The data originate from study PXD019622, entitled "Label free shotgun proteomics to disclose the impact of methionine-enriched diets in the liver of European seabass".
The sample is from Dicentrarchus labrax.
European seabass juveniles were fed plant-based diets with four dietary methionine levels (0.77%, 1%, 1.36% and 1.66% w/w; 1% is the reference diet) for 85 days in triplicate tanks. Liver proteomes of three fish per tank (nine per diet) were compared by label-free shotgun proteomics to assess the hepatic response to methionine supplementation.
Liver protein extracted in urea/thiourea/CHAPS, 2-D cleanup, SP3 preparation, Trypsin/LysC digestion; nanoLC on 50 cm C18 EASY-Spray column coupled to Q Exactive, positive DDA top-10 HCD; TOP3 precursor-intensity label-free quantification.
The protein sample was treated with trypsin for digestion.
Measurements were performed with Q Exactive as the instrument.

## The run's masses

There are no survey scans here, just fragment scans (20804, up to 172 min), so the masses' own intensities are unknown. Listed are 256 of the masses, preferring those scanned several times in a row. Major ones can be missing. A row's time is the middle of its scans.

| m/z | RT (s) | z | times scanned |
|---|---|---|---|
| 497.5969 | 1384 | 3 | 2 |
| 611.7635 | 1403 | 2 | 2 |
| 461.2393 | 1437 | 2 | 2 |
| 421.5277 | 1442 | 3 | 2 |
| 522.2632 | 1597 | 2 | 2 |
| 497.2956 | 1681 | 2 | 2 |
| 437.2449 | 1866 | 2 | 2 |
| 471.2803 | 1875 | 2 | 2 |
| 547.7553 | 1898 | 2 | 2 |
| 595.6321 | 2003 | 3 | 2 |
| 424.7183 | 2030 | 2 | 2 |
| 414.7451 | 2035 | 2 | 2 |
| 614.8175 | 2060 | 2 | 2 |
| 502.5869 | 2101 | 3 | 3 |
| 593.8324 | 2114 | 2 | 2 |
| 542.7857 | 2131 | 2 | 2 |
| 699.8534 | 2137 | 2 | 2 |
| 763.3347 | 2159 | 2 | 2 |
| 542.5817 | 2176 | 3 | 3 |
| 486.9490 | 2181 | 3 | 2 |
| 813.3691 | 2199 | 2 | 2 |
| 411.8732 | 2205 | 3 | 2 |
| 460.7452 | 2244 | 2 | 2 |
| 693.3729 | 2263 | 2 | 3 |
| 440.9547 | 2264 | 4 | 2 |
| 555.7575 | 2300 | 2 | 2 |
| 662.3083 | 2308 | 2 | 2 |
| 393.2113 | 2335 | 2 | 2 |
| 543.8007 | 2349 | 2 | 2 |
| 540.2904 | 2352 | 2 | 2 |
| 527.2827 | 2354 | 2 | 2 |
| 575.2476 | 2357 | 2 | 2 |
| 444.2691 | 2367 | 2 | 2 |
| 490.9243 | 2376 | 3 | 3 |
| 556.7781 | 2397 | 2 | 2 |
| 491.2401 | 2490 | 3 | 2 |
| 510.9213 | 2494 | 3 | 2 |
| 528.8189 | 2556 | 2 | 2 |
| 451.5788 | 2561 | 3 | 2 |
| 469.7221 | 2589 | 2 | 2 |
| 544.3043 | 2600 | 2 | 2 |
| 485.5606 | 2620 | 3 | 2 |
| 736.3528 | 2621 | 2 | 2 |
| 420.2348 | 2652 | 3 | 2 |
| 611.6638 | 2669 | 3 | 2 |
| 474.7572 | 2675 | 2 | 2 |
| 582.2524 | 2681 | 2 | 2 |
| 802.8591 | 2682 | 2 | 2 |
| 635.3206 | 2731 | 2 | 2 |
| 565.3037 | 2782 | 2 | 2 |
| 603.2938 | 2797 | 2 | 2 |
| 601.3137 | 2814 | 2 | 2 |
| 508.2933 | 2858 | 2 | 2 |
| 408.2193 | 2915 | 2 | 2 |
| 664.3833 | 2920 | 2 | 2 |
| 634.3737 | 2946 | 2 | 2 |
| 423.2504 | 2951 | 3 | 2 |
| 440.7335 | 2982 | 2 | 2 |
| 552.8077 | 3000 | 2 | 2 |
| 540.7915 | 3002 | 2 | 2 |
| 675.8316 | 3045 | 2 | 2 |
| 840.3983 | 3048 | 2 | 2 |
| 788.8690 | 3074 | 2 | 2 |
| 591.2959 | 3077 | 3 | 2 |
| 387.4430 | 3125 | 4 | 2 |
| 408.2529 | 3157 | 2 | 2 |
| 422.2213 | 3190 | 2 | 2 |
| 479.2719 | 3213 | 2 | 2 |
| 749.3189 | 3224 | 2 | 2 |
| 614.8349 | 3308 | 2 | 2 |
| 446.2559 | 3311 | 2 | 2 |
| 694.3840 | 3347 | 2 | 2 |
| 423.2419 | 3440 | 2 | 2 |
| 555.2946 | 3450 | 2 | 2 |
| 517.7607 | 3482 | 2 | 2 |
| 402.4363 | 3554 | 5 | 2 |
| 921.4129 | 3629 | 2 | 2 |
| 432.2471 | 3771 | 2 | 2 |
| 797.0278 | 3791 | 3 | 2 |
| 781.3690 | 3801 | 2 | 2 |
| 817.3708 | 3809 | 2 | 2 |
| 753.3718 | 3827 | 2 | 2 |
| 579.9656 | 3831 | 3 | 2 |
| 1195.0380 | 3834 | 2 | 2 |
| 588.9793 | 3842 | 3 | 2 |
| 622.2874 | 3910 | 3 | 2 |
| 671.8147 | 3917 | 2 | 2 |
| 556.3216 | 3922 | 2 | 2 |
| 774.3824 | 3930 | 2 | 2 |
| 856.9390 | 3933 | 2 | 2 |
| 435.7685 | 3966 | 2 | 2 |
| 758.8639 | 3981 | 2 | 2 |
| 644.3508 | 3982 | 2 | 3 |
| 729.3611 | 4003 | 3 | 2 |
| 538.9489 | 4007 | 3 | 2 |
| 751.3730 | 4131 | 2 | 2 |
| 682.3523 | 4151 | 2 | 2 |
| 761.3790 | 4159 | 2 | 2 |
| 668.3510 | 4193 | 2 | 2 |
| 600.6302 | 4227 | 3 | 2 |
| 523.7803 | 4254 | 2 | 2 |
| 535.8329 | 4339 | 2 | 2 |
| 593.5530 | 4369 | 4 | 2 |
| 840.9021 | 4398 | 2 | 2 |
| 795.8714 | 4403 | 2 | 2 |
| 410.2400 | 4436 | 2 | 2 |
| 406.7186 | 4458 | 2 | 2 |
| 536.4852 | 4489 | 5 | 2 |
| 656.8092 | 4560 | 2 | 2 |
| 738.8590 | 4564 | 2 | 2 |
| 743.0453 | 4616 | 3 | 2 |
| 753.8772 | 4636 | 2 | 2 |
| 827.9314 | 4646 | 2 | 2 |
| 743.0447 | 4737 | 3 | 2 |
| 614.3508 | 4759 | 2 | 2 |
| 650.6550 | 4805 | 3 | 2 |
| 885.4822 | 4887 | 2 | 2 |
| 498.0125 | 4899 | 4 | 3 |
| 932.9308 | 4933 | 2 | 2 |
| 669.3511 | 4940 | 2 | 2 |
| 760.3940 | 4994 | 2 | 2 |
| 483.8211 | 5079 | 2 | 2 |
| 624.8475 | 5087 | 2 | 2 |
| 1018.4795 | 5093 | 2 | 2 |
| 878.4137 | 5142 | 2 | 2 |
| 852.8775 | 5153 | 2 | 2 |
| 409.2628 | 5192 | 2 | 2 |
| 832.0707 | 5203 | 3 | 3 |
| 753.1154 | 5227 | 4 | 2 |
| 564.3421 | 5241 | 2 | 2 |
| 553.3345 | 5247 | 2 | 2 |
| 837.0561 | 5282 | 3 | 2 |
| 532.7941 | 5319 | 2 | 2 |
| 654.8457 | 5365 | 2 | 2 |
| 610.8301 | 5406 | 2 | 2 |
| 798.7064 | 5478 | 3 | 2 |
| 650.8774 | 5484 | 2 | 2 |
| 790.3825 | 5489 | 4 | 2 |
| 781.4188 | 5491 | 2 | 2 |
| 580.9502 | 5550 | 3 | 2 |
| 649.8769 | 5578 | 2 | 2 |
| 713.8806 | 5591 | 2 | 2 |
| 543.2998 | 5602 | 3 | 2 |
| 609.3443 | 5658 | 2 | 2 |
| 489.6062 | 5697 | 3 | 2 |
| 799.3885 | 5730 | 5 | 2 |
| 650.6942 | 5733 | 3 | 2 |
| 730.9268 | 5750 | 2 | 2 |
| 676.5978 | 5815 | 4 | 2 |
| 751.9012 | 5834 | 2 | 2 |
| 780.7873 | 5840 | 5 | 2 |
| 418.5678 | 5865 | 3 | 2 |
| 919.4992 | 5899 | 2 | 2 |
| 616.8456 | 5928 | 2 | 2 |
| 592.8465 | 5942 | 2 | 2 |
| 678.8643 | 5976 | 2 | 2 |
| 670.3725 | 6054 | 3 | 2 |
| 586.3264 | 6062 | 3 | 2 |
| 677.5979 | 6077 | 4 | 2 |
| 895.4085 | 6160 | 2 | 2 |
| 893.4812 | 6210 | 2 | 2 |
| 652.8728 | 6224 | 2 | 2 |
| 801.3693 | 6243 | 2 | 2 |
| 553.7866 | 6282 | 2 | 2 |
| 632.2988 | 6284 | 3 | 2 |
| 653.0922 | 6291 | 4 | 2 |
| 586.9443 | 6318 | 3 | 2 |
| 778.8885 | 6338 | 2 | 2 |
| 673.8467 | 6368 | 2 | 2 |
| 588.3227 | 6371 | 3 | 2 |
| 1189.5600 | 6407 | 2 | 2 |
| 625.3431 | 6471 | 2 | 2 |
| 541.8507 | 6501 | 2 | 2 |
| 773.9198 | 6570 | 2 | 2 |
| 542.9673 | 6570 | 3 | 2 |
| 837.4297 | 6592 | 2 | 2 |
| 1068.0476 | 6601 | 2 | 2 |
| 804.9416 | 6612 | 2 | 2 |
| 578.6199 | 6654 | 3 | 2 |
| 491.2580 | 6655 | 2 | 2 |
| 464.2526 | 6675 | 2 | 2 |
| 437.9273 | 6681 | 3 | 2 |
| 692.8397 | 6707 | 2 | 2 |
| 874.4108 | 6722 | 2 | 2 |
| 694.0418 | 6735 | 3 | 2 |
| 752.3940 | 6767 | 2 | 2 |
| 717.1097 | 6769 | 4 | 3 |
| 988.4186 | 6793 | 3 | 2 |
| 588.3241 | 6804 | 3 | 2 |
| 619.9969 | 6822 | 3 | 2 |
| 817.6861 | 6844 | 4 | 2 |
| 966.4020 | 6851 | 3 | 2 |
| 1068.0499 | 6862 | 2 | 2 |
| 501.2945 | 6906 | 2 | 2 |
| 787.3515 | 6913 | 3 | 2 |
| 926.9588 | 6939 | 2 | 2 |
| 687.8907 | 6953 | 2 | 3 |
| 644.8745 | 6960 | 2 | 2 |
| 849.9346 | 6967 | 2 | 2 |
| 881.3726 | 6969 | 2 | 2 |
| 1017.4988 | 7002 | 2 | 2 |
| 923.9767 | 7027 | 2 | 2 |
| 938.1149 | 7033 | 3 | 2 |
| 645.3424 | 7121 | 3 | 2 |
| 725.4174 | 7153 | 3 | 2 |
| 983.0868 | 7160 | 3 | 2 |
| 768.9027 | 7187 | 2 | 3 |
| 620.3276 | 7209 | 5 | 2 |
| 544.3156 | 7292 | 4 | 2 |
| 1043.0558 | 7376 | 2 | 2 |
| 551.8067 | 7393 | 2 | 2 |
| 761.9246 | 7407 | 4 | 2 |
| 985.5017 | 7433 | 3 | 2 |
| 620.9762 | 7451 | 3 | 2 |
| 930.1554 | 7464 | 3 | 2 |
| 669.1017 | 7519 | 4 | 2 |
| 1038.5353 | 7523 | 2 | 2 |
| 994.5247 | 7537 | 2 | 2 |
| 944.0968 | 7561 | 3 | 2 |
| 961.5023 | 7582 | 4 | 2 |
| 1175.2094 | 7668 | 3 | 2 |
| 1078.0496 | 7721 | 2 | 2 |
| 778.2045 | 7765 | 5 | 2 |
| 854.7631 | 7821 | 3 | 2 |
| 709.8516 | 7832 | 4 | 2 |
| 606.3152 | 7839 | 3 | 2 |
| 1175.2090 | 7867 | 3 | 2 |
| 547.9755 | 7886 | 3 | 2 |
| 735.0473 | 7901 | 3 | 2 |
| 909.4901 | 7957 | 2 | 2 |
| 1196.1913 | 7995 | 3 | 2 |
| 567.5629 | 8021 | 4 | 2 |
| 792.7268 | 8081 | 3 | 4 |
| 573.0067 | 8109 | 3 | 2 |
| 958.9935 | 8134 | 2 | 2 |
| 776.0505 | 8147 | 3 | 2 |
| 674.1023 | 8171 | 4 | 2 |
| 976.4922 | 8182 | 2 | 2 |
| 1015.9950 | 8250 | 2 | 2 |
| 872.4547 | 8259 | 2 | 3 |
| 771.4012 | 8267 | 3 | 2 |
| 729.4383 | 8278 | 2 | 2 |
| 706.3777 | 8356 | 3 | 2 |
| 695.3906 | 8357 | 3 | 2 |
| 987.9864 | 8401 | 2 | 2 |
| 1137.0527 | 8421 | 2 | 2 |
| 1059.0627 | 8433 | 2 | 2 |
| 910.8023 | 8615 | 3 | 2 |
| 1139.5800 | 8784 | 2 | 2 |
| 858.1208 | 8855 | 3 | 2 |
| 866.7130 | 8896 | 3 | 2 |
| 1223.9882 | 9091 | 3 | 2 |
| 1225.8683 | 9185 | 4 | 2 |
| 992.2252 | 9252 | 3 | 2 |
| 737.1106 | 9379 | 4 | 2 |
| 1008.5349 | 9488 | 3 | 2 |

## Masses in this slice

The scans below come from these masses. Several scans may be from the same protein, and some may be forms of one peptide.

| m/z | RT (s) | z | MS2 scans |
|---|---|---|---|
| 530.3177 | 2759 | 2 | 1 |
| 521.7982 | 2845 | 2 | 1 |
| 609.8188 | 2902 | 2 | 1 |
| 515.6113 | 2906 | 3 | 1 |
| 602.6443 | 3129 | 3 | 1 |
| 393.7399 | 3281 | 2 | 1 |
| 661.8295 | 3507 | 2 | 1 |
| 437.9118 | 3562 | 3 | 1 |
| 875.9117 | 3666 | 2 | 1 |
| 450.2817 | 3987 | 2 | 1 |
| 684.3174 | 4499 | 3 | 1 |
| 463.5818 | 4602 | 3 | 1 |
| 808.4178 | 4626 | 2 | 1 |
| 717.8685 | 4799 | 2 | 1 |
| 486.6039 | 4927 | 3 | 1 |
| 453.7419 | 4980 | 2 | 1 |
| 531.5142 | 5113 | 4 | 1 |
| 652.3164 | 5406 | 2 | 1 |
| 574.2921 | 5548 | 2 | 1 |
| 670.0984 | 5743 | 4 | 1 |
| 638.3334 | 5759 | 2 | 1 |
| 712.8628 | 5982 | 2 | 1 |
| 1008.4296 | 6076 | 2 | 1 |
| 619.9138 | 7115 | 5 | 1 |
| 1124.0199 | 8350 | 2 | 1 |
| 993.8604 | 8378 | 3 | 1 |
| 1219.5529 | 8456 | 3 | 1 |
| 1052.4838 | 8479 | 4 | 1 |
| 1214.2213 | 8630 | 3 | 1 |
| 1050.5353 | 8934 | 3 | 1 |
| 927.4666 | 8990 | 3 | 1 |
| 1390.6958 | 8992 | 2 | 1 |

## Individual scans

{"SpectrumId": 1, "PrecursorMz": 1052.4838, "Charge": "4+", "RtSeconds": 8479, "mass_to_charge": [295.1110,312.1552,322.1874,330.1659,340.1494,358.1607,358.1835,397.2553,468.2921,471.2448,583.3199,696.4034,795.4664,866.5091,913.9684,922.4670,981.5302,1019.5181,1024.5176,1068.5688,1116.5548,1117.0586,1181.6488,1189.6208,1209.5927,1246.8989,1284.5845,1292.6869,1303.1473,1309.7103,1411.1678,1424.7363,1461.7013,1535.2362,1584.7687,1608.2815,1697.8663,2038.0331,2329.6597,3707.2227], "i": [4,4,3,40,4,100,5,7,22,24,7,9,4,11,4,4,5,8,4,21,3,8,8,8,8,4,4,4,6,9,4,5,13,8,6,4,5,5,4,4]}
Matched peaks: 397.2553 is y3; 468.2921 is y4; 583.3199 is y5; 696.4034 is y6; 795.4664 is y7; 866.5091 is y8; 981.5302 is y9; 1068.5688 is y10; 1181.6488 is y11; 1309.7103 is y12; 1424.7363 is y13; 1584.7687 is y14; 1697.8663 is y15; 2038.0331 is y18; 1019.5181 is y18++; 1116.5548 is y20++; 1209.5927 is y22++; 358.1607 is b3; 471.2448 is b4; 1292.6869 is y12-NH3; 340.1494 is b3-H2O; 330.1659 is a3; 295.1110 is internal-FM(ox); 322.1874 is internal-AHL; 1117.0586 is y20++ M+1
Call: (ac)-SDLLDDGSFM(ox)FTSESVGEGHPDKIC(cam)DQISDAVLDAHLK
Probability: 99%
Source protein: S-adenosylmethionine synthase (mat1a, A0A8C4D990)

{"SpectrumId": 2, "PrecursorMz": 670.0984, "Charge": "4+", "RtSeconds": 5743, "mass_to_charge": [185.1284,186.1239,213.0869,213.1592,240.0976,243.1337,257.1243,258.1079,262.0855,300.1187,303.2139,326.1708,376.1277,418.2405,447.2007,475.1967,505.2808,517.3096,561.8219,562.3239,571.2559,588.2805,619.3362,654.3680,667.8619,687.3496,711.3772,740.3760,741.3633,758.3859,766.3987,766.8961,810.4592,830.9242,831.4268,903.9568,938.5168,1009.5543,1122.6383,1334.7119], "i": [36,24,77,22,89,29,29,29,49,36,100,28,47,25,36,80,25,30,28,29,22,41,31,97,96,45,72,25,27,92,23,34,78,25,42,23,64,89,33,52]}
Matched peaks: 303.2139 is y2; 418.2405 is y3; 517.3096 is y4; 654.3680 is y5; 810.4592 is y7; 938.5168 is y8; 1009.5543 is y9; 505.2808 is y9++; 1122.6383 is y10; 561.8219 is y10++; 619.3362 is y11++; 1334.7119 is y12; 667.8619 is y12++; 711.3772 is y13++; 903.9568 is y16++; 262.0855 is b2; 376.1277 is b3; 475.1967 is b4; 588.2805 is b5; 687.3496 is b6; 758.3859 is b7; 766.3987 is y14-H2O++; 766.8961 is y14-NH3++; 830.9242 is y15-NH3++; 571.2559 is b5-NH3; 740.3760 is b7-H2O; 741.3633 is b7-NH3; 447.2007 is a4; 185.1284 is internal-AL; 213.0869 is internal-PD; 213.1592 is internal-VL; 240.0976 is internal-EQ-H2O; 243.1337 is internal-LE; 257.1243 is internal-QQ; 258.1079 is internal-EQ; 300.1187 is internal-SPD; 326.1708 is internal-PDI; 562.3239 is y10++ M+1; 831.4268 is y15-NH3++ M+1
Call: TC(cam)NVLVALEQQSPDIAQGVHVDRK
Probability: 99%
Source protein: S-adenosylmethionine synthase (mat1a, A0A8C4D990)

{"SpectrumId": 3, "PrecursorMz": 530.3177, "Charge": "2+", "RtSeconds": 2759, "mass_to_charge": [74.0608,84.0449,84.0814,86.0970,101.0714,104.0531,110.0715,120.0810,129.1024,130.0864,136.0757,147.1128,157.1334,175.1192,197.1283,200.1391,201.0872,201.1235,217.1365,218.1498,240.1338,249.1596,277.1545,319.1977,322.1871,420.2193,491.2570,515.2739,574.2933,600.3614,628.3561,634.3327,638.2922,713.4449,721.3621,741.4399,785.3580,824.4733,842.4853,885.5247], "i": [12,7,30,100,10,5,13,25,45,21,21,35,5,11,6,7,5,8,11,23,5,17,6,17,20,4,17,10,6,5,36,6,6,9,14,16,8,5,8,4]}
Matched peaks: 147.1128 is y1; 218.1498 is y2; 319.1977 is y3; 515.2739 is b4; 628.3561 is b5; 741.4399 is b6; 842.4853 is b7; 129.1024 is y1-H2O; 130.0864 is y1-NH3; 200.1391 is y2-H2O; 201.1235 is y2-NH3; 885.5247 is y8-H2O; 824.4733 is b7-H2O; 600.3614 is a5; 713.4449 is a6; 74.0608 is immonium T; 84.0814 is immonium K-NH3; 86.0970 is immonium L/I
Call: RWTALITAK
Probability: 99%
Source protein: Acid ceramidase (asah1b, A0A8C4IGN0)
Looks chimeric with: IYFM(ox)AGTSR [z=2] - 175.1192 is y1; 277.1545 is b2; 420.2193 is y4; 491.2570 is y5; 638.2922 is y6; 785.3580 is y7

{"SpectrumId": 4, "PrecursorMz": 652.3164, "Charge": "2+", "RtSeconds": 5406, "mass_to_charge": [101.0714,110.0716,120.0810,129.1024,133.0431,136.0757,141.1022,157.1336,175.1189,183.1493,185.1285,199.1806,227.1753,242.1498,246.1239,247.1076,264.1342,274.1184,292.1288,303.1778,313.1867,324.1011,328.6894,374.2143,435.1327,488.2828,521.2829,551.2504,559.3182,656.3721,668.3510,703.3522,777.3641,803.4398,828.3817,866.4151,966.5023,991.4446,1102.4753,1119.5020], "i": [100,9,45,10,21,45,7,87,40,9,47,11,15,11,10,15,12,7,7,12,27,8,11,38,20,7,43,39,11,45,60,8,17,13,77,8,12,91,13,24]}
Matched peaks: 175.1189 is y1; 303.1778 is y2; 374.2143 is y3; 521.2829 is y4; 668.3510 is y5; 828.3817 is y6; 991.4446 is y7; 1119.5020 is y8; 185.1285 is b2; 313.1867 is b3; 1102.4753 is y8-NH3; 157.1336 is a2; 242.1498 is internal-LQ; 264.1342 is internal-QY-CO; 292.1288 is internal-QY; 324.1011 is internal-YC(cam); 101.0714 is immonium Q; 120.0810 is immonium F; 133.0431 is immonium C(cam); 136.0757 is immonium Y
Call: ALQYC(cam)FFAQR
Probability: 99%
Source protein: Peroxisomal bifunctional enzyme (ehhadh, A0A8C4NT06)

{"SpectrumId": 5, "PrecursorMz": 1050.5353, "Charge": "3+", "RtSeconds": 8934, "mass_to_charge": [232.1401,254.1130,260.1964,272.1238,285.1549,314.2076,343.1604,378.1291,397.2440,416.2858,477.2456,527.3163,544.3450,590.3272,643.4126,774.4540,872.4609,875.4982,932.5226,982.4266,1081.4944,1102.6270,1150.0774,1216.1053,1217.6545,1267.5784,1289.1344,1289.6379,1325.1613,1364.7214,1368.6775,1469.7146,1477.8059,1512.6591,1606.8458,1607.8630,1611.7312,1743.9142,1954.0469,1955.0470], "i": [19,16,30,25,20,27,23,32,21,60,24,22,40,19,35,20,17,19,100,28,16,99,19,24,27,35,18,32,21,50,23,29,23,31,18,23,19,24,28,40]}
Matched peaks: 260.1964 is y2; 416.2858 is y4; 544.3450 is y5; 643.4126 is y6; 774.4540 is y7; 875.4982 is y8; 932.5226 is y9; 1102.6270 is y11; 1217.6545 is y12; 1364.7214 is y13; 1477.8059 is y14; 1606.8458 is y15; 1743.9142 is y16; 872.4609 is y16++; 1954.0469 is y18; 1150.0774 is y21++; 1289.1344 is y23++; 314.2076 is b3; 527.3163 is y5-NH3; 397.2440 is b4-H2O; 285.1549 is internal-VQG; 343.1604 is internal-DGIG; 477.2456 is internal-PIHE; 590.3272 is internal-PIHEI; 1289.6379 is y23++ M+1; 1607.8630 is y15 M+1; 1955.0470 is y18 M+1
Call: LVTTSAFMC(cam)NAPIHEIFDGIGTMVQGVLK
Probability: 99%
Source protein: Zgc:162944 (zgc:162944, A0A8P4FWI3)

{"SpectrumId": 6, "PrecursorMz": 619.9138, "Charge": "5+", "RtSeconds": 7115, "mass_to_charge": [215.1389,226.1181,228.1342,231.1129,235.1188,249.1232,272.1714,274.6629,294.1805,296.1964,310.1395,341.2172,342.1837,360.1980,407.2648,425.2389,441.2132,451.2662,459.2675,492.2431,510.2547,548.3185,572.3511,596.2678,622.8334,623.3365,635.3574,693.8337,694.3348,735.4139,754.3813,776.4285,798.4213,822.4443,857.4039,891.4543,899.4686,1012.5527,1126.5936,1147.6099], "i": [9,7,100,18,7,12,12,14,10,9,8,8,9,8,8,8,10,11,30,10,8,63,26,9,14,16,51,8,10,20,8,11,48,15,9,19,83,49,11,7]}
Matched peaks: 451.2662 is y3; 548.3185 is y4; 274.6629 is y4++; 776.4285 is y6; 891.4543 is y7; 754.3813 is y13++; 693.8337 is b12-H2O++; 249.1232 is a2; 694.3348 is b12-H2O++ M+1
Call: EFVTAPHWAHLDIAGVMSNKDEVPYLR
Probability: 60%
Close rivals: other 40%
Source protein: Cytosol aminopeptidase (lap3, A0A8P4GE50), if the peptide is right

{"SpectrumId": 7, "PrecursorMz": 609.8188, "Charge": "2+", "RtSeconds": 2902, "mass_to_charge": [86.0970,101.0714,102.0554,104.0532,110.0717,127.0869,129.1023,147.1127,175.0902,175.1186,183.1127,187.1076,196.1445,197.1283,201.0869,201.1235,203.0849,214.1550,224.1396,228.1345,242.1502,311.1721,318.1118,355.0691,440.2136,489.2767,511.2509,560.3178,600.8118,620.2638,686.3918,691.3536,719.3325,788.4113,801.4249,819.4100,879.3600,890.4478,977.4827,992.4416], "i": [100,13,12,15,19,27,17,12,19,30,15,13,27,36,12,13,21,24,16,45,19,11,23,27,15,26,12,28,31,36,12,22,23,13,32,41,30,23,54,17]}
Matched peaks: 175.1186 is y1; 489.2767 is y5; 560.3178 is y6; 691.3536 is y7; 819.4100 is y9; 890.4478 is y10; 977.4827 is y11; 242.1502 is b2; 224.1396 is b2-H2O; 311.1721 is b3-H2O; 440.2136 is b5-NH3; 511.2509 is b6-NH3; 101.0714 is a1; 214.1550 is a2; 600.8118 is parent-H2O++; 175.0902 is internal-AM-CO; 183.1127 is internal-LS-H2O; 187.1076 is internal-VS; 201.1235 is internal-LS; 203.0849 is internal-AM; 228.1345 is internal-GAV; 86.0970 is immonium L/I; 104.0532 is immonium M
Call: QLSAGAMAGAVSR
Probability: 99%
Source protein: EF-hand domain-containing protein (slc25a24, A0A8P4KN08)

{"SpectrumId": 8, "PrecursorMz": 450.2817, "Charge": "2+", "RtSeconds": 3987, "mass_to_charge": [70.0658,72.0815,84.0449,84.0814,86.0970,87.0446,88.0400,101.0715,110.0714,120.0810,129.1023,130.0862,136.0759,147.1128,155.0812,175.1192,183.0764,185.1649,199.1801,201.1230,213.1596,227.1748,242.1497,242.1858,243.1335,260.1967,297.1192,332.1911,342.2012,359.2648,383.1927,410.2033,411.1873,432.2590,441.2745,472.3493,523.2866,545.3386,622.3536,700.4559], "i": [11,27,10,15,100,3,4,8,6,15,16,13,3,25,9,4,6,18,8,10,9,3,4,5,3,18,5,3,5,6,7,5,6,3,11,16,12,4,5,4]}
Matched peaks: 147.1128 is y1; 260.1967 is y2; 359.2648 is y3; 472.3493 is y4; 700.4559 is y6; 129.1023 is y1-H2O; 130.0862 is y1-NH3; 242.1858 is y2-H2O; 183.0764 is b2-NH3; 297.1192 is b3-H2O; 410.2033 is b4-H2O; 411.1873 is b4-NH3; 523.2866 is b5-H2O; 622.3536 is b6-H2O; 101.0715 is a1; 441.2745 is parent-H2O++; 185.1649 is internal-LV-CO; 199.1801 is internal-IL-CO; 213.1596 is internal-LV; 227.1748 is internal-IL; 342.2012 is internal-DIL; 72.0815 is immonium V; 84.0449 is immonium Q-NH3; 84.0814 is immonium K-NH3; 86.0970 is immonium L/I; 88.0400 is immonium D
Call: QADILVLK
Probability: 90%
Close rivals: VLEILQGK 5%

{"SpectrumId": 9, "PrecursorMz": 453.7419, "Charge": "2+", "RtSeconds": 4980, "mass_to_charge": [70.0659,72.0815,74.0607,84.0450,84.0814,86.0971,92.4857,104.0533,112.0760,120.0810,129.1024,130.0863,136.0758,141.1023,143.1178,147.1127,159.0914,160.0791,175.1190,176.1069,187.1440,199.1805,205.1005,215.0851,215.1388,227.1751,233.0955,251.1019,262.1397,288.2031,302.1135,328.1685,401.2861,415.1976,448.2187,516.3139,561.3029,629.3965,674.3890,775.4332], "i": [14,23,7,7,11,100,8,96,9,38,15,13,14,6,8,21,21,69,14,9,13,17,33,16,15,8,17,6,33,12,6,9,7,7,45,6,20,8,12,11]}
Matched peaks: 147.1127 is y1; 262.1397 is y2; 448.2187 is y3; 561.3029 is y4; 674.3890 is y5; 775.4332 is y6; 233.0955 is b2; 129.1024 is y1-H2O; 130.0863 is y1-NH3; 215.0851 is b2-H2O; 328.1685 is b3-H2O; 205.1005 is a2; 187.1440 is internal-TL-CO; 199.1805 is internal-LI-CO; 215.1388 is internal-TL; 227.1751 is internal-LI; 302.1135 is internal-WD; 415.1976 is internal-IWD; 74.0607 is immonium T; 84.0814 is immonium K-NH3; 86.0971 is immonium L/I; 104.0533 is immonium M; 159.0914 is immonium W
Call: MTLIWDK
Probability: 99%
Source protein: Dihydropyrimidinase like 3 (dpysl3, A0A8C4HKY2)

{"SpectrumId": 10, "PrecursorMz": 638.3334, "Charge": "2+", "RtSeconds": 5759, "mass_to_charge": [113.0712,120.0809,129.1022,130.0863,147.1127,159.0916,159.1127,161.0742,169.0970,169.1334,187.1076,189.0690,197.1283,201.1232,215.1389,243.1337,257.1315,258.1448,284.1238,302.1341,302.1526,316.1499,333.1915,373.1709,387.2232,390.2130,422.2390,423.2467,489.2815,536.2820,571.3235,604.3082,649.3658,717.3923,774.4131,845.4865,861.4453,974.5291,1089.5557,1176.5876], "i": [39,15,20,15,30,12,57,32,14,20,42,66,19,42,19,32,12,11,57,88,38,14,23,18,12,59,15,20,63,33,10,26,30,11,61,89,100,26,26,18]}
Matched peaks: 147.1127 is y1; 333.1915 is y2; 390.2130 is y3; 489.2815 is y4; 604.3082 is y5; 717.3923 is y6; 774.4131 is y7; 861.4453 is y8; 974.5291 is y9; 1089.5557 is y10; 1176.5876 is y11; 187.1076 is b2; 302.1341 is b3; 129.1022 is y1-H2O; 130.0863 is y1-NH3; 536.2820 is y10-H2O++; 169.0970 is b2-H2O; 284.1238 is b3-H2O; 159.1127 is a2; 201.1232 is internal-LS; 258.1448 is internal-LSG; 316.1499 is internal-SDL; 373.1709 is internal-DLSG; 159.0916 is immonium W
Call: VSDLSGLDVGWK
Probability: 99%
Source protein: Peroxisomal bifunctional enzyme (ehhadh, A0A8C4NT06)

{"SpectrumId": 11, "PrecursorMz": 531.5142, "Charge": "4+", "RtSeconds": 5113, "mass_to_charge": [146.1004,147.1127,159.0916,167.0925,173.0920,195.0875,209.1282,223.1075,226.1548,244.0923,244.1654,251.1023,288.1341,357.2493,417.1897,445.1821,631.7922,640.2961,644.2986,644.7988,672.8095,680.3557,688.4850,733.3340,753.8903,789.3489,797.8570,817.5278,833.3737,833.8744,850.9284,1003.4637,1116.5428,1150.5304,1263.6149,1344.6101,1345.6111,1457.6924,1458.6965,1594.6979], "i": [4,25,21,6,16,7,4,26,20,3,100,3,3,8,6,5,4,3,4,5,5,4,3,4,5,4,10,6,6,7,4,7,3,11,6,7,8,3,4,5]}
Matched peaks: 147.1127 is y1; 244.1654 is y2; 357.2493 is y3; 680.3557 is y11++; 753.8903 is y12++; 850.9284 is y14++; 173.0920 is b2; 226.1548 is y2-H2O; 167.0925 is internal-GH-CO; 195.0875 is internal-GH; 223.1075 is internal-SY-CO; 251.1023 is internal-SY; 288.1341 is internal-TW; 445.1821 is internal-SYGH; 159.0916 is immonium W
Call: TASYGHFGRPEFTWEIPK
Probability: 90%
Source protein: S-adenosylmethionine synthase (mat1a, A0A8C4D990)

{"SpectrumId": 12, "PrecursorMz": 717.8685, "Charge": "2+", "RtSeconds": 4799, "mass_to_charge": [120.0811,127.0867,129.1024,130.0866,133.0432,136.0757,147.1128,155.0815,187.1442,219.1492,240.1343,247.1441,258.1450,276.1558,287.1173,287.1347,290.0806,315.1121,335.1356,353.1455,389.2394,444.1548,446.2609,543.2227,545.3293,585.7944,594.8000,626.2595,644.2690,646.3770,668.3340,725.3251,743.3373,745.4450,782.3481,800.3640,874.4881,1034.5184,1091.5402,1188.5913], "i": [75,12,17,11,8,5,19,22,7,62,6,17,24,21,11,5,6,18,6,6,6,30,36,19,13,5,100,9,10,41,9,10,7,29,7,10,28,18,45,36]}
Matched peaks: 147.1128 is y1; 276.1558 is y2; 389.2394 is y3; 446.2609 is y4; 545.3293 is y5; 646.3770 is y6; 745.4450 is y7; 874.4881 is y8; 1034.5184 is y9; 1091.5402 is y10; 1188.5913 is y11; 594.8000 is y11++; 668.3340 is y12++; 247.1441 is b2; 129.1024 is y1-H2O; 130.0866 is y1-NH3; 258.1450 is y2-H2O; 585.7944 is y11-H2O++; 219.1492 is a2; 127.0867 is internal-PG-CO; 155.0815 is internal-PG; 290.0806 is internal-C(cam)E; 315.1121 is internal-PGC(cam); 444.1548 is internal-PGC(cam)E; 543.2227 is internal-PGC(cam)EV; 644.2690 is internal-PGC(cam)EVT; 120.0811 is immonium F; 133.0432 is immonium C(cam)
Call: VFPGC(cam)EVTVGIEK
Probability: 99%
Source protein: Zgc:162944 (zgc:162944, A0A8P4FWI3)

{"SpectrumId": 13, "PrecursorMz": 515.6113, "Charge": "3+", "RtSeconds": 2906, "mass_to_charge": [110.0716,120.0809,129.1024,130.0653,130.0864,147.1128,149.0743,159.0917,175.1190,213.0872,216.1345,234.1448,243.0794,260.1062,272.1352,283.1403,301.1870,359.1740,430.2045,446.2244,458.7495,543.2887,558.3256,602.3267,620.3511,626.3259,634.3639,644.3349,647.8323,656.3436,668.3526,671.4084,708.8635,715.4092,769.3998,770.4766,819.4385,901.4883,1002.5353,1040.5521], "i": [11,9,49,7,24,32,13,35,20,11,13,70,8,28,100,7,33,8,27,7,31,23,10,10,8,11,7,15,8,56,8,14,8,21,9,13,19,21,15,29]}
Matched peaks: 147.1128 is y1; 234.1448 is y2; 446.2244 is y4; 602.3267 is y5; 715.4092 is y6; 901.4883 is y7; 1002.5353 is y8; 272.1352 is b2; 430.2045 is b4; 543.2887 is b5; 644.3349 is b6; 656.3436 is b11++; 129.1024 is y1-H2O; 130.0864 is y1-NH3; 216.1345 is y2-H2O; 626.3259 is b6-H2O; 647.8323 is b11-NH3++; 213.0872 is internal-PD; 159.0917 is immonium W
Call: RN(deam)GTITWLRPDSK
Probability: 99%
Source protein: S-adenosylmethionine synthase (mat1a, A0A8C4D990)

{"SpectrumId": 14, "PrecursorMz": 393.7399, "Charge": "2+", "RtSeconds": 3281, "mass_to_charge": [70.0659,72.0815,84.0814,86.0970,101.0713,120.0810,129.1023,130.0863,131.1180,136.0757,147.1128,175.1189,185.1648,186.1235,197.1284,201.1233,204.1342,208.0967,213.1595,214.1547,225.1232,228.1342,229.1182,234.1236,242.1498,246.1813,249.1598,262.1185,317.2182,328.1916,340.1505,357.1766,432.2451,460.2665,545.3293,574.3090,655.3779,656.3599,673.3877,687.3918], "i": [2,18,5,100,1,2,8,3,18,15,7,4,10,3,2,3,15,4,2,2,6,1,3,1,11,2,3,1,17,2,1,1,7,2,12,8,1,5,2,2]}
Matched peaks: 147.1128 is y1; 204.1342 is y2; 317.2182 is y3; 432.2451 is y4; 545.3293 is y5; 673.3877 is y6; 242.1498 is b2; 129.1023 is y1-H2O; 130.0863 is y1-NH3; 186.1235 is y2-H2O; 655.3779 is y6-H2O; 656.3599 is y6-NH3; 328.1916 is y6-H2O++; 225.1232 is b2-NH3; 214.1547 is a2; 201.1233 is internal-ID-CO; 229.1182 is internal-ID; 357.1766 is internal-QID; 84.0814 is immonium K-NH3; 86.0970 is immonium L/I; 101.0713 is immonium Q
Call: LQIDLGK
Probability: 99%
Source protein: Lamin B2 (lmnb2, A0A8C4HKN0)

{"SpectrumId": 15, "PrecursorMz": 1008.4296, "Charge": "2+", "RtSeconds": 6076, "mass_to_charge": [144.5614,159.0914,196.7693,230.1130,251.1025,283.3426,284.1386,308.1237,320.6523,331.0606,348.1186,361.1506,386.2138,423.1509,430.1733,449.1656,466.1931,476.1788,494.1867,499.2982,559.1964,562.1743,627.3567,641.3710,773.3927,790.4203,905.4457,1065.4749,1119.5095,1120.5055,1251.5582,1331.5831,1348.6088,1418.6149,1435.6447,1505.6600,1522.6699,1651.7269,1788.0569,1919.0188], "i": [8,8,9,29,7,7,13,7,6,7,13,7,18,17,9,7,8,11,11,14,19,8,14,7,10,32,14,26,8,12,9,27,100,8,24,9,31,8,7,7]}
Matched peaks: nothing assigned
Call: unassigned

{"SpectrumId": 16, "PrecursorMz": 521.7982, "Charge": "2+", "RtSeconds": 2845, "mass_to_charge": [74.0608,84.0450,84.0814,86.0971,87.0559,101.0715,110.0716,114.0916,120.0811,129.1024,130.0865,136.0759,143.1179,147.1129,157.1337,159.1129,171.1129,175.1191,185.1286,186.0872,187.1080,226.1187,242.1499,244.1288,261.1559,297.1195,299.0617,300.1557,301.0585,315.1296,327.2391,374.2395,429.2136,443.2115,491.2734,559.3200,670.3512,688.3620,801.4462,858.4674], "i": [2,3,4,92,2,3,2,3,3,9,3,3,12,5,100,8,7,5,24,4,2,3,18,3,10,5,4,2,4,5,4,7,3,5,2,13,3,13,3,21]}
Matched peaks: 147.1129 is y1; 261.1559 is y2; 374.2395 is y3; 559.3200 is y5; 688.3620 is y6; 801.4462 is y7; 858.4674 is y8; 185.1286 is b2; 242.1499 is b3; 129.1024 is y1-H2O; 130.0865 is y1-NH3; 244.1288 is y2-NH3; 670.3512 is y6-H2O; 157.1337 is a2; 143.1179 is internal-IG-CO; 171.1129 is internal-IG; 186.0872 is internal-GQ; 297.1195 is internal-EGQ-H2O; 300.1557 is internal-GLE; 315.1296 is internal-EGQ; 84.0450 is immonium E-H2O; 84.0814 is immonium K-NH3; 86.0971 is immonium L/I; 87.0559 is immonium N; 101.0715 is immonium Q
Call: AIGLEGQLNK
Probability: 99%
Source protein: Lamin B2 (lmnb2, A0A8C4HKN0)

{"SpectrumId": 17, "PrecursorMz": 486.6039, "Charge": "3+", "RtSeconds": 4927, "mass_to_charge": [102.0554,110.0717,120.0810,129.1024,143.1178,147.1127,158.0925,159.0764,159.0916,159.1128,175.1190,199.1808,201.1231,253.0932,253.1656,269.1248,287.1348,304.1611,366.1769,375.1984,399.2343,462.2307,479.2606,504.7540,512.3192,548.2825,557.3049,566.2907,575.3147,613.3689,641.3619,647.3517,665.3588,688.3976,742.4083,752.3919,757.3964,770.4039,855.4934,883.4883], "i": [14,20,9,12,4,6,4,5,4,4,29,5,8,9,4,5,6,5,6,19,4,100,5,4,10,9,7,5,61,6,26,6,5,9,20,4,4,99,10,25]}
Matched peaks: 175.1190 is y1; 304.1611 is y2; 375.1984 is y3; 462.2307 is y4; 575.3147 is y5; 688.3976 is y6; 399.2343 is b3; 512.3192 is b4; 641.3619 is b5; 770.4039 is b6; 883.4883 is b7; 158.0925 is y1-NH3; 287.1348 is y2-NH3; 557.3049 is y5-H2O; 253.1656 is b2-NH3; 752.3919 is b6-H2O; 613.3689 is a5; 742.4083 is a6; 855.4934 is a7; 159.0764 is internal-SA; 201.1231 is internal-LS; 102.0554 is immonium E
Call: IRELEEILSAER
Probability: 99%
Source protein: Lamin B2 (lmnb2, A0A8C4HKN0)

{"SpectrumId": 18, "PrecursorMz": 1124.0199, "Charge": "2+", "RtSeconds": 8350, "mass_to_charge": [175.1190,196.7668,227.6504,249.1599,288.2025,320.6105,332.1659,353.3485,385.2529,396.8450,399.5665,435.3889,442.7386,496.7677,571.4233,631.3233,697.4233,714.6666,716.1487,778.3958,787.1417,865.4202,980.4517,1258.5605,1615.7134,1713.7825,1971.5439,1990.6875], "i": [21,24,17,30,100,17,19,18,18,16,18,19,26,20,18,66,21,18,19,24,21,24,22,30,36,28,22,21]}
Matched peaks: 175.1190 is y1; 288.2025 is y2; 631.3233 is y5; 778.3958 is y6; 865.4202 is y7; 980.4517 is y8; 1258.5605 is y10; 1713.7825 is b14; 249.1599 is a2
Call: YLEQVDQLYDDSFPMDIR
Probability: 90%
Source protein: Signal transducer and activator of transcription (stat1a, A0A8C4GH99)

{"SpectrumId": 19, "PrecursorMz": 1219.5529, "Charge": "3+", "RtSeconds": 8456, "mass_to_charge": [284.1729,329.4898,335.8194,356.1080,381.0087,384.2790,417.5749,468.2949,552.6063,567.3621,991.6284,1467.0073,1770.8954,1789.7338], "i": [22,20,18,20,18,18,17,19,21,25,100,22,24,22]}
Matched peaks: 284.1729 is y2; 468.2949 is y4; 567.3621 is y5; 991.6284 is y9; 1770.8954 is y15; 356.1080 is b3-H2O
Call: EEDIGAGDQGLM(ox)FGYATDETEEC(cam)MPLTIVLAHK
Probability: 45%
Close rivals: EEDIGAGDQGLMFGYATDETEEC(cam)M(ox)PLTIVLAHK 15%; other 40%
Source protein: S-adenosylmethionine synthase (mat1a, A0A8C4D990), if the peptide is right

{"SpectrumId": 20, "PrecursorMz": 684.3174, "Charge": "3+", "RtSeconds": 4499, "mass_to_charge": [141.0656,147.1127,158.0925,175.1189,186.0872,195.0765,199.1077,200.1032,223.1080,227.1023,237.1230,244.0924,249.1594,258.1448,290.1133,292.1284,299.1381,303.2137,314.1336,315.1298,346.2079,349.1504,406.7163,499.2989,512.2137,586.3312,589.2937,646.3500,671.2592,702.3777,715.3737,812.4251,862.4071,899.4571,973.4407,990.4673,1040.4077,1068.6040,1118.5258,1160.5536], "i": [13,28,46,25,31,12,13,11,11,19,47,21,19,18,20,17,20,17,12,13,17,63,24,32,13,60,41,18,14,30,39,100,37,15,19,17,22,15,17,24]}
Matched peaks: nothing assigned
Call: unidentified

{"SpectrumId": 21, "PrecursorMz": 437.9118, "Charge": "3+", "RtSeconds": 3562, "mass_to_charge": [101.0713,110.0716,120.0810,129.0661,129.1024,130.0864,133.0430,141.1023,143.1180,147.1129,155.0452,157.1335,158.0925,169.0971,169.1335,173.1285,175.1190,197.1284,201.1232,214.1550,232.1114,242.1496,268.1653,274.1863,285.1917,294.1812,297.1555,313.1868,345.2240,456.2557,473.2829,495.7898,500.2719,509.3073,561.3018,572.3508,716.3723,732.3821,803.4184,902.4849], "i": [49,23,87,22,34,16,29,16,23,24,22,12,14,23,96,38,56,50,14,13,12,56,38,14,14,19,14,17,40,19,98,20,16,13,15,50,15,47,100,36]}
Matched peaks: 175.1190 is y1; 274.1863 is y2; 345.2240 is y3; 473.2829 is y4; 572.3508 is y5; 732.3821 is y6; 803.4184 is y7; 902.4849 is y8; 500.2719 is y9++; 129.0661 is b2; 242.1496 is b3; 313.1868 is b4; 509.3073 is b6; 158.0925 is y1-NH3; 456.2557 is y4-NH3; 101.0713 is a2; 214.1550 is a3; 285.1917 is a4; 141.1023 is internal-AP-CO; 169.0971 is internal-AP; 169.1335 is internal-PV-CO; 197.1284 is internal-PV; 268.1653 is internal-APV; 133.0430 is immonium C(cam)
Call: GAIAPVAC(cam)VQAVR
Probability: 99%
Source protein: Peroxisomal bifunctional enzyme (ehhadh, A0A8C4NT06)

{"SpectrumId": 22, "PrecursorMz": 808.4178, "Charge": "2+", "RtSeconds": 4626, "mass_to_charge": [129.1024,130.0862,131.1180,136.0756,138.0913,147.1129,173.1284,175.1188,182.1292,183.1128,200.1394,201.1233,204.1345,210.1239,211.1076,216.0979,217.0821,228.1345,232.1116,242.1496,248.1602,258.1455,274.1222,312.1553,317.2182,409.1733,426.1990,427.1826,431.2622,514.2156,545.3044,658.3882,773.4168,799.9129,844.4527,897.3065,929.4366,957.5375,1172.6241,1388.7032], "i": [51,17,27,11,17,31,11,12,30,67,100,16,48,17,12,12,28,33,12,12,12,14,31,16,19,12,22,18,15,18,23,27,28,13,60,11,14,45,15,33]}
Matched peaks: 147.1129 is y1; 204.1345 is y2; 317.2182 is y3; 431.2622 is y4; 545.3044 is y5; 658.3882 is y6; 773.4168 is y7; 844.4527 is y8; 957.5375 is y9; 1172.6241 is y11; 1388.7032 is y13; 228.1345 is b2; 129.1024 is y1-H2O; 130.0862 is y1-NH3; 210.1239 is b2-H2O; 211.1076 is b2-NH3; 312.1553 is b3-NH3; 426.1990 is b4-H2O; 427.1826 is b4-NH3; 514.2156 is b5-NH3; 200.1394 is a2; 799.9129 is parent-NH3++; 173.1284 is internal-VT-CO; 183.1128 is internal-VT-H2O; 201.1233 is internal-VT; 216.0979 is internal-SQ; 217.0821 is internal-TD; 242.1496 is internal-QL
Call: QVTDSQLADLNNIGK
Probability: 99%
Source protein: Cytosol aminopeptidase (lap3, A0A8P4GE50)

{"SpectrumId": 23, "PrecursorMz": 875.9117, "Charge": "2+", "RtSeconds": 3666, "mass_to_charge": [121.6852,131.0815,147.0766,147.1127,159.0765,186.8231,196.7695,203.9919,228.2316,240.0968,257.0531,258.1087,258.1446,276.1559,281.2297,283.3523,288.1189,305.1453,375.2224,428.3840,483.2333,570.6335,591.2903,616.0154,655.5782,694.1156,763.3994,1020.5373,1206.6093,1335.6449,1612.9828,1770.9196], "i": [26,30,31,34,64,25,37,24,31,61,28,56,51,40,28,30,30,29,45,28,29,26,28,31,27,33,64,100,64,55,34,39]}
Matched peaks: 147.1127 is y1; 276.1559 is y2; 375.2224 is y3; 763.3994 is y7; 1020.5373 is y10; 1206.6093 is y12; 1335.6449 is y13; 159.0765 is b2; 288.1189 is b3; 258.1446 is y2-H2O; 131.0815 is a2; 240.0968 is internal-EQ-H2O; 258.1087 is internal-EQ
Call: SAEQEGEGTVSAMVVEK
Probability: 99%
Source protein: Signal transducer and activator of transcription (stat1a, A0A8C4GH99)

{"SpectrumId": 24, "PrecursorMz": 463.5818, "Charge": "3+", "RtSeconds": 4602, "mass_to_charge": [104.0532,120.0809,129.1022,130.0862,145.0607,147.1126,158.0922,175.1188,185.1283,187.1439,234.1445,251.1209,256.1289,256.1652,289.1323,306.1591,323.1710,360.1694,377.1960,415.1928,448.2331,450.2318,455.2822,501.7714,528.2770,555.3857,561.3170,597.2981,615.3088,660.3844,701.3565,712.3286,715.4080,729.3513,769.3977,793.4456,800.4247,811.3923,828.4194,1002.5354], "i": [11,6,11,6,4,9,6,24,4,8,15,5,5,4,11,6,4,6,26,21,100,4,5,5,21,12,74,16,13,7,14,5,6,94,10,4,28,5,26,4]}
Matched peaks: 147.1126 is y1; 234.1445 is y2; 715.4080 is y6; 1002.5354 is y8; 501.7714 is y8++; 129.1022 is y1-H2O; 130.0862 is y1-NH3
Call: NGTITWLRPDSK selected as M+1
Probability: 70%
Close rivals: N(deam)GTITWLRPDSK 10%; other 20%
Source protein: S-adenosylmethionine synthase (mat1a, A0A8C4D990), if the peptide is right

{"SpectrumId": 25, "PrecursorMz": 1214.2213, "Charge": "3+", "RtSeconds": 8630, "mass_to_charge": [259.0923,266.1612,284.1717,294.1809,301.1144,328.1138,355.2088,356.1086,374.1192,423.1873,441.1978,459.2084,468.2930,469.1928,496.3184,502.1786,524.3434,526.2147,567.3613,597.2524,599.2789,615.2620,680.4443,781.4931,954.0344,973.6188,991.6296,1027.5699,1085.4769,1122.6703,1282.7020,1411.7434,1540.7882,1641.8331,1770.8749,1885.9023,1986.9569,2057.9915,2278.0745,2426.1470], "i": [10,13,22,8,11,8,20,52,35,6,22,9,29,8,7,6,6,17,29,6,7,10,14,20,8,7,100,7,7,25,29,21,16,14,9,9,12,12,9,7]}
Matched peaks: 284.1717 is y2; 355.2088 is y3; 468.2930 is y4; 567.3613 is y5; 680.4443 is y6; 781.4931 is y7; 991.6296 is y9; 496.3184 is y9++; 1122.6703 is y10; 1282.7020 is y11; 1411.7434 is y12; 1540.7882 is y13; 1641.8331 is y14; 1770.8749 is y15; 1885.9023 is y16; 1986.9569 is y17; 2057.9915 is y18; 2278.0745 is y20; 259.0923 is b2; 374.1192 is b3; 615.2620 is b6; 1085.4769 is b11; 266.1612 is y2-H2O; 973.6188 is y9-H2O; 356.1086 is b3-H2O; 469.1928 is b4-H2O; 526.2147 is b5-H2O; 597.2524 is b6-H2O; 301.1144 is internal-GDQ; 524.3434 is internal-PLTIV
Call: EEDIGAGDQGLMFGYATDETEEC(cam)MPLTIVLAHK
Probability: 99%
Source protein: S-adenosylmethionine synthase (mat1a, A0A8C4D990)

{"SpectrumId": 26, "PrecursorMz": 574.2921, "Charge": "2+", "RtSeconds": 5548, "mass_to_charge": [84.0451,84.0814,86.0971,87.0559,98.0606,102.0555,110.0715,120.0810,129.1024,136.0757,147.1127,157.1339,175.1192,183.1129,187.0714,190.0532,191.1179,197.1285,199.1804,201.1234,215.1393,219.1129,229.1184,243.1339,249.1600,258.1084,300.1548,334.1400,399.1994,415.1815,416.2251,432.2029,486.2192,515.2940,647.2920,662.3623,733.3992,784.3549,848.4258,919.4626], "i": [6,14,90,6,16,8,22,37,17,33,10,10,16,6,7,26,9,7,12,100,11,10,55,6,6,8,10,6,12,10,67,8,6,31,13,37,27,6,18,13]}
Matched peaks: 175.1192 is y1; 416.2251 is y4; 515.2940 is y5; 662.3623 is y6; 733.3992 is y7; 848.4258 is y8; 919.4626 is y9; 229.1184 is b2; 300.1548 is b3; 415.1815 is b4; 486.2192 is b5; 399.1994 is y4-NH3; 201.1234 is a2; 187.0714 is internal-AD; 191.1179 is internal-AF-CO; 197.1285 is internal-VP; 219.1129 is internal-AF; 258.1084 is internal-ADA; 334.1400 is internal-DAF; 86.0971 is immonium L/I; 120.0810 is immonium F
Call: DLADAFVPSGR
Probability: 99%
Source protein: Acid ceramidase (asah1b, A0A8C4IGN0)

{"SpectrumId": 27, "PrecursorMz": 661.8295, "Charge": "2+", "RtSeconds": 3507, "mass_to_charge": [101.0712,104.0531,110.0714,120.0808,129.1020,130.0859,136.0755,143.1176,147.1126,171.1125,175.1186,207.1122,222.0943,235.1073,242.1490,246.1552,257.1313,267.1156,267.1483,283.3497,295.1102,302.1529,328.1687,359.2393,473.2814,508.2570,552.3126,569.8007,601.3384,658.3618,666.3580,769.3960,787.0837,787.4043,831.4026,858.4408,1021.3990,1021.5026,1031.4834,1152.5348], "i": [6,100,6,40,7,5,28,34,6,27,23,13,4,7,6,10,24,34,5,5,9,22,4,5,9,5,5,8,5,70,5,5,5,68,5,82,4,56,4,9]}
Matched peaks: 175.1186 is y1; 246.1552 is y2; 359.2393 is y3; 473.2814 is y4; 601.3384 is y5; 658.3618 is y6; 787.4043 is y7; 858.4408 is y8; 1021.5026 is y9; 1152.5348 is y10; 171.1125 is b2; 302.1529 is b3; 769.3960 is y7-H2O; 143.1176 is a2; 207.1122 is internal-YA-CO; 235.1073 is internal-YA; 267.1156 is internal-MY-CO; 295.1102 is internal-MY; 101.0712 is immonium Q; 104.0531 is immonium M; 136.0755 is immonium Y
Call: GLMYAEGQNLAR
Probability: 99%
Source protein: Cytosol aminopeptidase (lap3, A0A8P4GE50)

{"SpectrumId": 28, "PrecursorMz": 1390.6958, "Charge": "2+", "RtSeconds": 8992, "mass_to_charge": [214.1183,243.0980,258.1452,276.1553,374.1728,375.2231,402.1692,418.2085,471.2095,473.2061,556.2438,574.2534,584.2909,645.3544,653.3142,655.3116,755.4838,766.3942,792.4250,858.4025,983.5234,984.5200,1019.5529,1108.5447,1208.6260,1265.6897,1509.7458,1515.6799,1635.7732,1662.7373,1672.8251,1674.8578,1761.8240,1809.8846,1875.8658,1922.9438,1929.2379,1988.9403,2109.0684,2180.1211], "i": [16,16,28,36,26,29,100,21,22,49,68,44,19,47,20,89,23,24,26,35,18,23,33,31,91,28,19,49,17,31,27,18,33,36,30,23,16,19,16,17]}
Matched peaks: 983.5234 is y9; 1208.6260 is y11; 1509.7458 is y14; 243.0980 is b2; 471.2095 is b4; 584.2909 is b5; 653.3142 is b6-H2O; 766.3942 is b7-H2O
Call: (ac)-AELDLSLSDALTDSVPQPGPESLVER
Probability: 60%
Close rivals: other 40%
Source protein: Microtubule-associated protein (A0A8C4HIP6), if the peptide is right

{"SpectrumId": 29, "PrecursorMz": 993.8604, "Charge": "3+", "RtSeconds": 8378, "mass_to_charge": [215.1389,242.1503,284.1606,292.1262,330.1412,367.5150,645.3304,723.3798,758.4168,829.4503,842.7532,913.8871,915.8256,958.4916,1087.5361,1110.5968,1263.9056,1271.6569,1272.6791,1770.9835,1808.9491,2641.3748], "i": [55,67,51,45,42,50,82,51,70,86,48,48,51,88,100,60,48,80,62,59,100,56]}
Matched peaks: 645.3304 is y5; 758.4168 is y6; 829.4503 is y7; 958.4916 is y8; 1087.5361 is y9; 1271.6569 is y11; 1808.9491 is y16; 1110.5968 is y20++; 284.1606 is b3-H2O; 215.1389 is internal-TI; 242.1503 is internal-QL
Call: STIELDTPSVKPAQLQALEEAINENIR
Probability: 90%
Source protein: Alanyl-tRNA synthetase domain-containing protein 1 (AARSD1, E6ZGR4)

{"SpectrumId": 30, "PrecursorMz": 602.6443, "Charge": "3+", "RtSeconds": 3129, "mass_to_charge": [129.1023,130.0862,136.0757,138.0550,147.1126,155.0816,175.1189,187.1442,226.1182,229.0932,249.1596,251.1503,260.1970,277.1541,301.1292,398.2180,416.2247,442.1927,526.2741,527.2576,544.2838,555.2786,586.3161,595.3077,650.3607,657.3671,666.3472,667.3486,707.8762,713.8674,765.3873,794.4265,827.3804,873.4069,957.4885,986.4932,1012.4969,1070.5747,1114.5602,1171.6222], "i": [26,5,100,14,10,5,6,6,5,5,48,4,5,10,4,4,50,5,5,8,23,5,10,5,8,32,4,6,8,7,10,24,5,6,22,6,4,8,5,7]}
Matched peaks: 175.1189 is y1; 416.2247 is y4; 544.2838 is y5; 657.3671 is y6; 794.4265 is y7; 957.4885 is y8; 1070.5747 is y9; 1171.6222 is y10; 586.3161 is y10++; 650.3607 is y11++; 707.8762 is y12++; 765.3873 is y13++; 277.1541 is b2; 1012.4969 is b8; 398.2180 is y4-H2O; 526.2741 is y5-H2O; 527.2576 is y5-NH3; 249.1596 is a2; 226.1182 is internal-QP; 251.1503 is internal-HL; 301.1292 is internal-YH; 136.0757 is immonium Y
Call: YLDDKTIYHLQPSGR
Probability: 99%
Source protein: S-adenosylmethionine synthase (mat1a, A0A8C4D990)

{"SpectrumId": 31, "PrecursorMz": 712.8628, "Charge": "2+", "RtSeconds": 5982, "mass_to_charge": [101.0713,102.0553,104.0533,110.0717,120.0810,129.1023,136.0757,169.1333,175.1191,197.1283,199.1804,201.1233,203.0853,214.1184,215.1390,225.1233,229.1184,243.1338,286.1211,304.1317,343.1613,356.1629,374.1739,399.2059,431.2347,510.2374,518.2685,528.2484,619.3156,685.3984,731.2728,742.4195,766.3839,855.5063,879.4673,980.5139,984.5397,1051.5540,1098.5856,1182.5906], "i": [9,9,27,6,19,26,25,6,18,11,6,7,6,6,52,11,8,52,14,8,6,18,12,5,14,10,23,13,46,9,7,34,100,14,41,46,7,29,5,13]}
Matched peaks: 175.1191 is y1; 431.2347 is y4; 518.2685 is y5; 619.3156 is y6; 766.3839 is y7; 879.4673 is y8; 980.5139 is y9; 1051.5540 is y10; 1182.5906 is y11; 243.1338 is b2; 374.1739 is b3; 225.1233 is b2-H2O; 356.1629 is b3-H2O; 528.2484 is b5-H2O; 102.0553 is a1; 215.1390 is a2; 203.0853 is internal-MA; 286.1211 is internal-MAT-H2O; 304.1317 is internal-MAT; 101.0713 is immonium Q; 104.0533 is immonium M; 120.0810 is immonium F
Call: ELMATLFTSGQAR
Probability: 99%
Source protein: Peroxisomal bifunctional enzyme (ehhadh, A0A8C4NT06)
Looks chimeric with: IDVNEIGPQALTR [z=2] - 229.1184 is b2; 685.3984 is y6; 742.4195 is y7; 855.5063 is y8; 1098.5856 is y10

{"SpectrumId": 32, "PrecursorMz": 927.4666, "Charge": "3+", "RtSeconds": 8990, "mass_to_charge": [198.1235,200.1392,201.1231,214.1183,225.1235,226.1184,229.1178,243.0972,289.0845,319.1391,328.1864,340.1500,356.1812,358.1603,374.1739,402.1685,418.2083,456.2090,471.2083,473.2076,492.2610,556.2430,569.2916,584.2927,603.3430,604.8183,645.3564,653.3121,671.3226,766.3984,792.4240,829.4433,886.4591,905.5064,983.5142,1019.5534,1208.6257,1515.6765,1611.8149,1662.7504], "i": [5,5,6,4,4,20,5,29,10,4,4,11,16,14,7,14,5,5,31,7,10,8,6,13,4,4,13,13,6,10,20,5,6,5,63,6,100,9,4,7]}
Matched peaks: 603.3430 is y5; 829.4433 is y7; 886.4591 is y8; 983.5142 is y9; 492.2610 is y9++; 1208.6257 is y11; 604.8183 is y11++; 243.0972 is b2; 356.1812 is b3; 471.2083 is b4; 584.2927 is b5; 671.3226 is b6; 653.3121 is b6-H2O; 766.3984 is b7-H2O; 328.1864 is a3; 198.1235 is internal-PQ-CO; 201.1231 is internal-LS; 226.1184 is internal-PQ; 229.1178 is internal-LD; 340.1500 is internal-ELD-H2O; 358.1603 is internal-ELD
Call: (ac)-AELDLSLSDALTDSVPQPGPESLVER
Probability: 90%
Source protein: Microtubule-associated protein (A0A8C4HIP6)

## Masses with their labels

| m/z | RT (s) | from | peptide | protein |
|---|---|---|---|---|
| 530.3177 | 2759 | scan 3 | RWTALITAK | asah1b |
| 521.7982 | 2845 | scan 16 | AIGLEGQLNK | lmnb2 |
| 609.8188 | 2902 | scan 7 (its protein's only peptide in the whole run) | QLSAGAMAGAVSR | slc25a24 (rests on one peptide) |
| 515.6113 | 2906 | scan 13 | RN(deam)GTITWLRPDSK | mat1a |
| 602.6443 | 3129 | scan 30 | YLDDKTIYHLQPSGR | mat1a |
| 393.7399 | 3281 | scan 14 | LQIDLGK | lmnb2 |
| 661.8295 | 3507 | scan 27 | GLMYAEGQNLAR | lap3 |
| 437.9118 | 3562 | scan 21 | GAIAPVAC(cam)VQAVR | ehhadh |
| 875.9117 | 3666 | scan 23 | SAEQEGEGTVSAMVVEK | stat1a |
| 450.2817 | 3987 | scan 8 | QADILVLK | - |
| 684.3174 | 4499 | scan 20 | unlabelled | - |
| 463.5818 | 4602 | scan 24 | NGTITWLRPDSK selected as M+1 (uncertain) | mat1a, if the peptide is right |
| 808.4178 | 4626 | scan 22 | QVTDSQLADLNNIGK | lap3 |
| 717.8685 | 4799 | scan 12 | VFPGC(cam)EVTVGIEK | Zgc:162944 (A0A8P4FWI3) |
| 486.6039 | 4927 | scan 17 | IRELEEILSAER | lmnb2 |
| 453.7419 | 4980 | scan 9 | MTLIWDK | dpysl3 |
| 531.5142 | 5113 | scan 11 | TASYGHFGRPEFTWEIPK | mat1a |
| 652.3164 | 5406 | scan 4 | ALQYC(cam)FFAQR | ehhadh |
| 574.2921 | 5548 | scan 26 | DLADAFVPSGR | asah1b |
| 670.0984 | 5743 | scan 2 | TC(cam)NVLVALEQQSPDIAQGVHVDRK | mat1a |
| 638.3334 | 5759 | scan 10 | VSDLSGLDVGWK | ehhadh |
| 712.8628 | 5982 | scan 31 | ELMATLFTSGQAR | ehhadh |
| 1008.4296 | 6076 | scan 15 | unlabelled | - |
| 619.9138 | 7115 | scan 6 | EFVTAPHWAHLDIAGVMSNKDEVPYLR (uncertain) | lap3, if the peptide is right |
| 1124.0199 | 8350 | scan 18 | YLEQVDQLYDDSFPMDIR | stat1a |
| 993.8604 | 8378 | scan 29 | STIELDTPSVKPAQLQALEEAINENIR | AARSD1 |
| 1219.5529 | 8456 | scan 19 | EEDIGAGDQGLM(ox)FGYATDETEEC(cam)MPLTIVLAHK (only a guess) | mat1a, if the peptide is right |
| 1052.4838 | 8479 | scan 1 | (ac)-SDLLDDGSFM(ox)FTSESVGEGHPDKIC(cam)DQISDAVLDAHLK | mat1a |
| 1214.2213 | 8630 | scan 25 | EEDIGAGDQGLMFGYATDETEEC(cam)MPLTIVLAHK | mat1a |
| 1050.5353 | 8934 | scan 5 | LVTTSAFMC(cam)NAPIHEIFDGIGTMVQGVLK | Zgc:162944 (A0A8P4FWI3) |
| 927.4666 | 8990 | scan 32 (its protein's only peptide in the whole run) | (ac)-AELDLSLSDALTDSVPQPGPESLVER | Microtubule-associated protein (A0A8C4HIP6) (rests on one peptide) |
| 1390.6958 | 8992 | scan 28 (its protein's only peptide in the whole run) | (ac)-AELDLSLSDALTDSVPQPGPESLVER (uncertain) | Microtubule-associated protein (A0A8C4HIP6), if the peptide is right (rests on one peptide) |

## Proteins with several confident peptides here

- Scans 1, 2, 11, 13, 25 and 30: 6 peptides of S-adenosylmethionine synthase (mat1a, A0A8C4D990). These scans cover residues 2-39, 95-151, 161-173, 227-241 and 366-383 of its 387 residues. Scans 19 and 24 may belong here too.
- Scans 3 and 26: 2 peptides of Acid ceramidase (asah1b, A0A8C4IGN0). These scans cover residues 58-66 and 79-89 of its 392 residues.
- Scans 4, 10, 21 and 31: 4 peptides of Peroxisomal bifunctional enzyme (ehhadh, A0A8C4NT06). These scans cover residues 225-237, 253-275 and 517-528 of its 719 residues.
- Scans 5 and 12: 2 peptides of Zgc:162944 (zgc:162944, A0A8P4FWI3). These scans cover residues 174-186 and 223-251 of its 253 residues.
- Scans 14, 16 and 17: 3 peptides of Lamin B2 (lmnb2, A0A8C4HKN0). These scans cover residues 125-131, 157-166 and 343-354 of its 631 residues.
- Scans 18 and 23: 2 peptides of Signal transducer and activator of transcription (stat1a, A0A8C4GH99). These scans cover residues 14-31 and 121-137 of its 778 residues.
- Scans 22 and 27: 2 peptides of Cytosol aminopeptidase (lap3, A0A8P4GE50). These scans cover residues 188-199 and 440-454 of its 518 residues. Scan 6 may belong here too.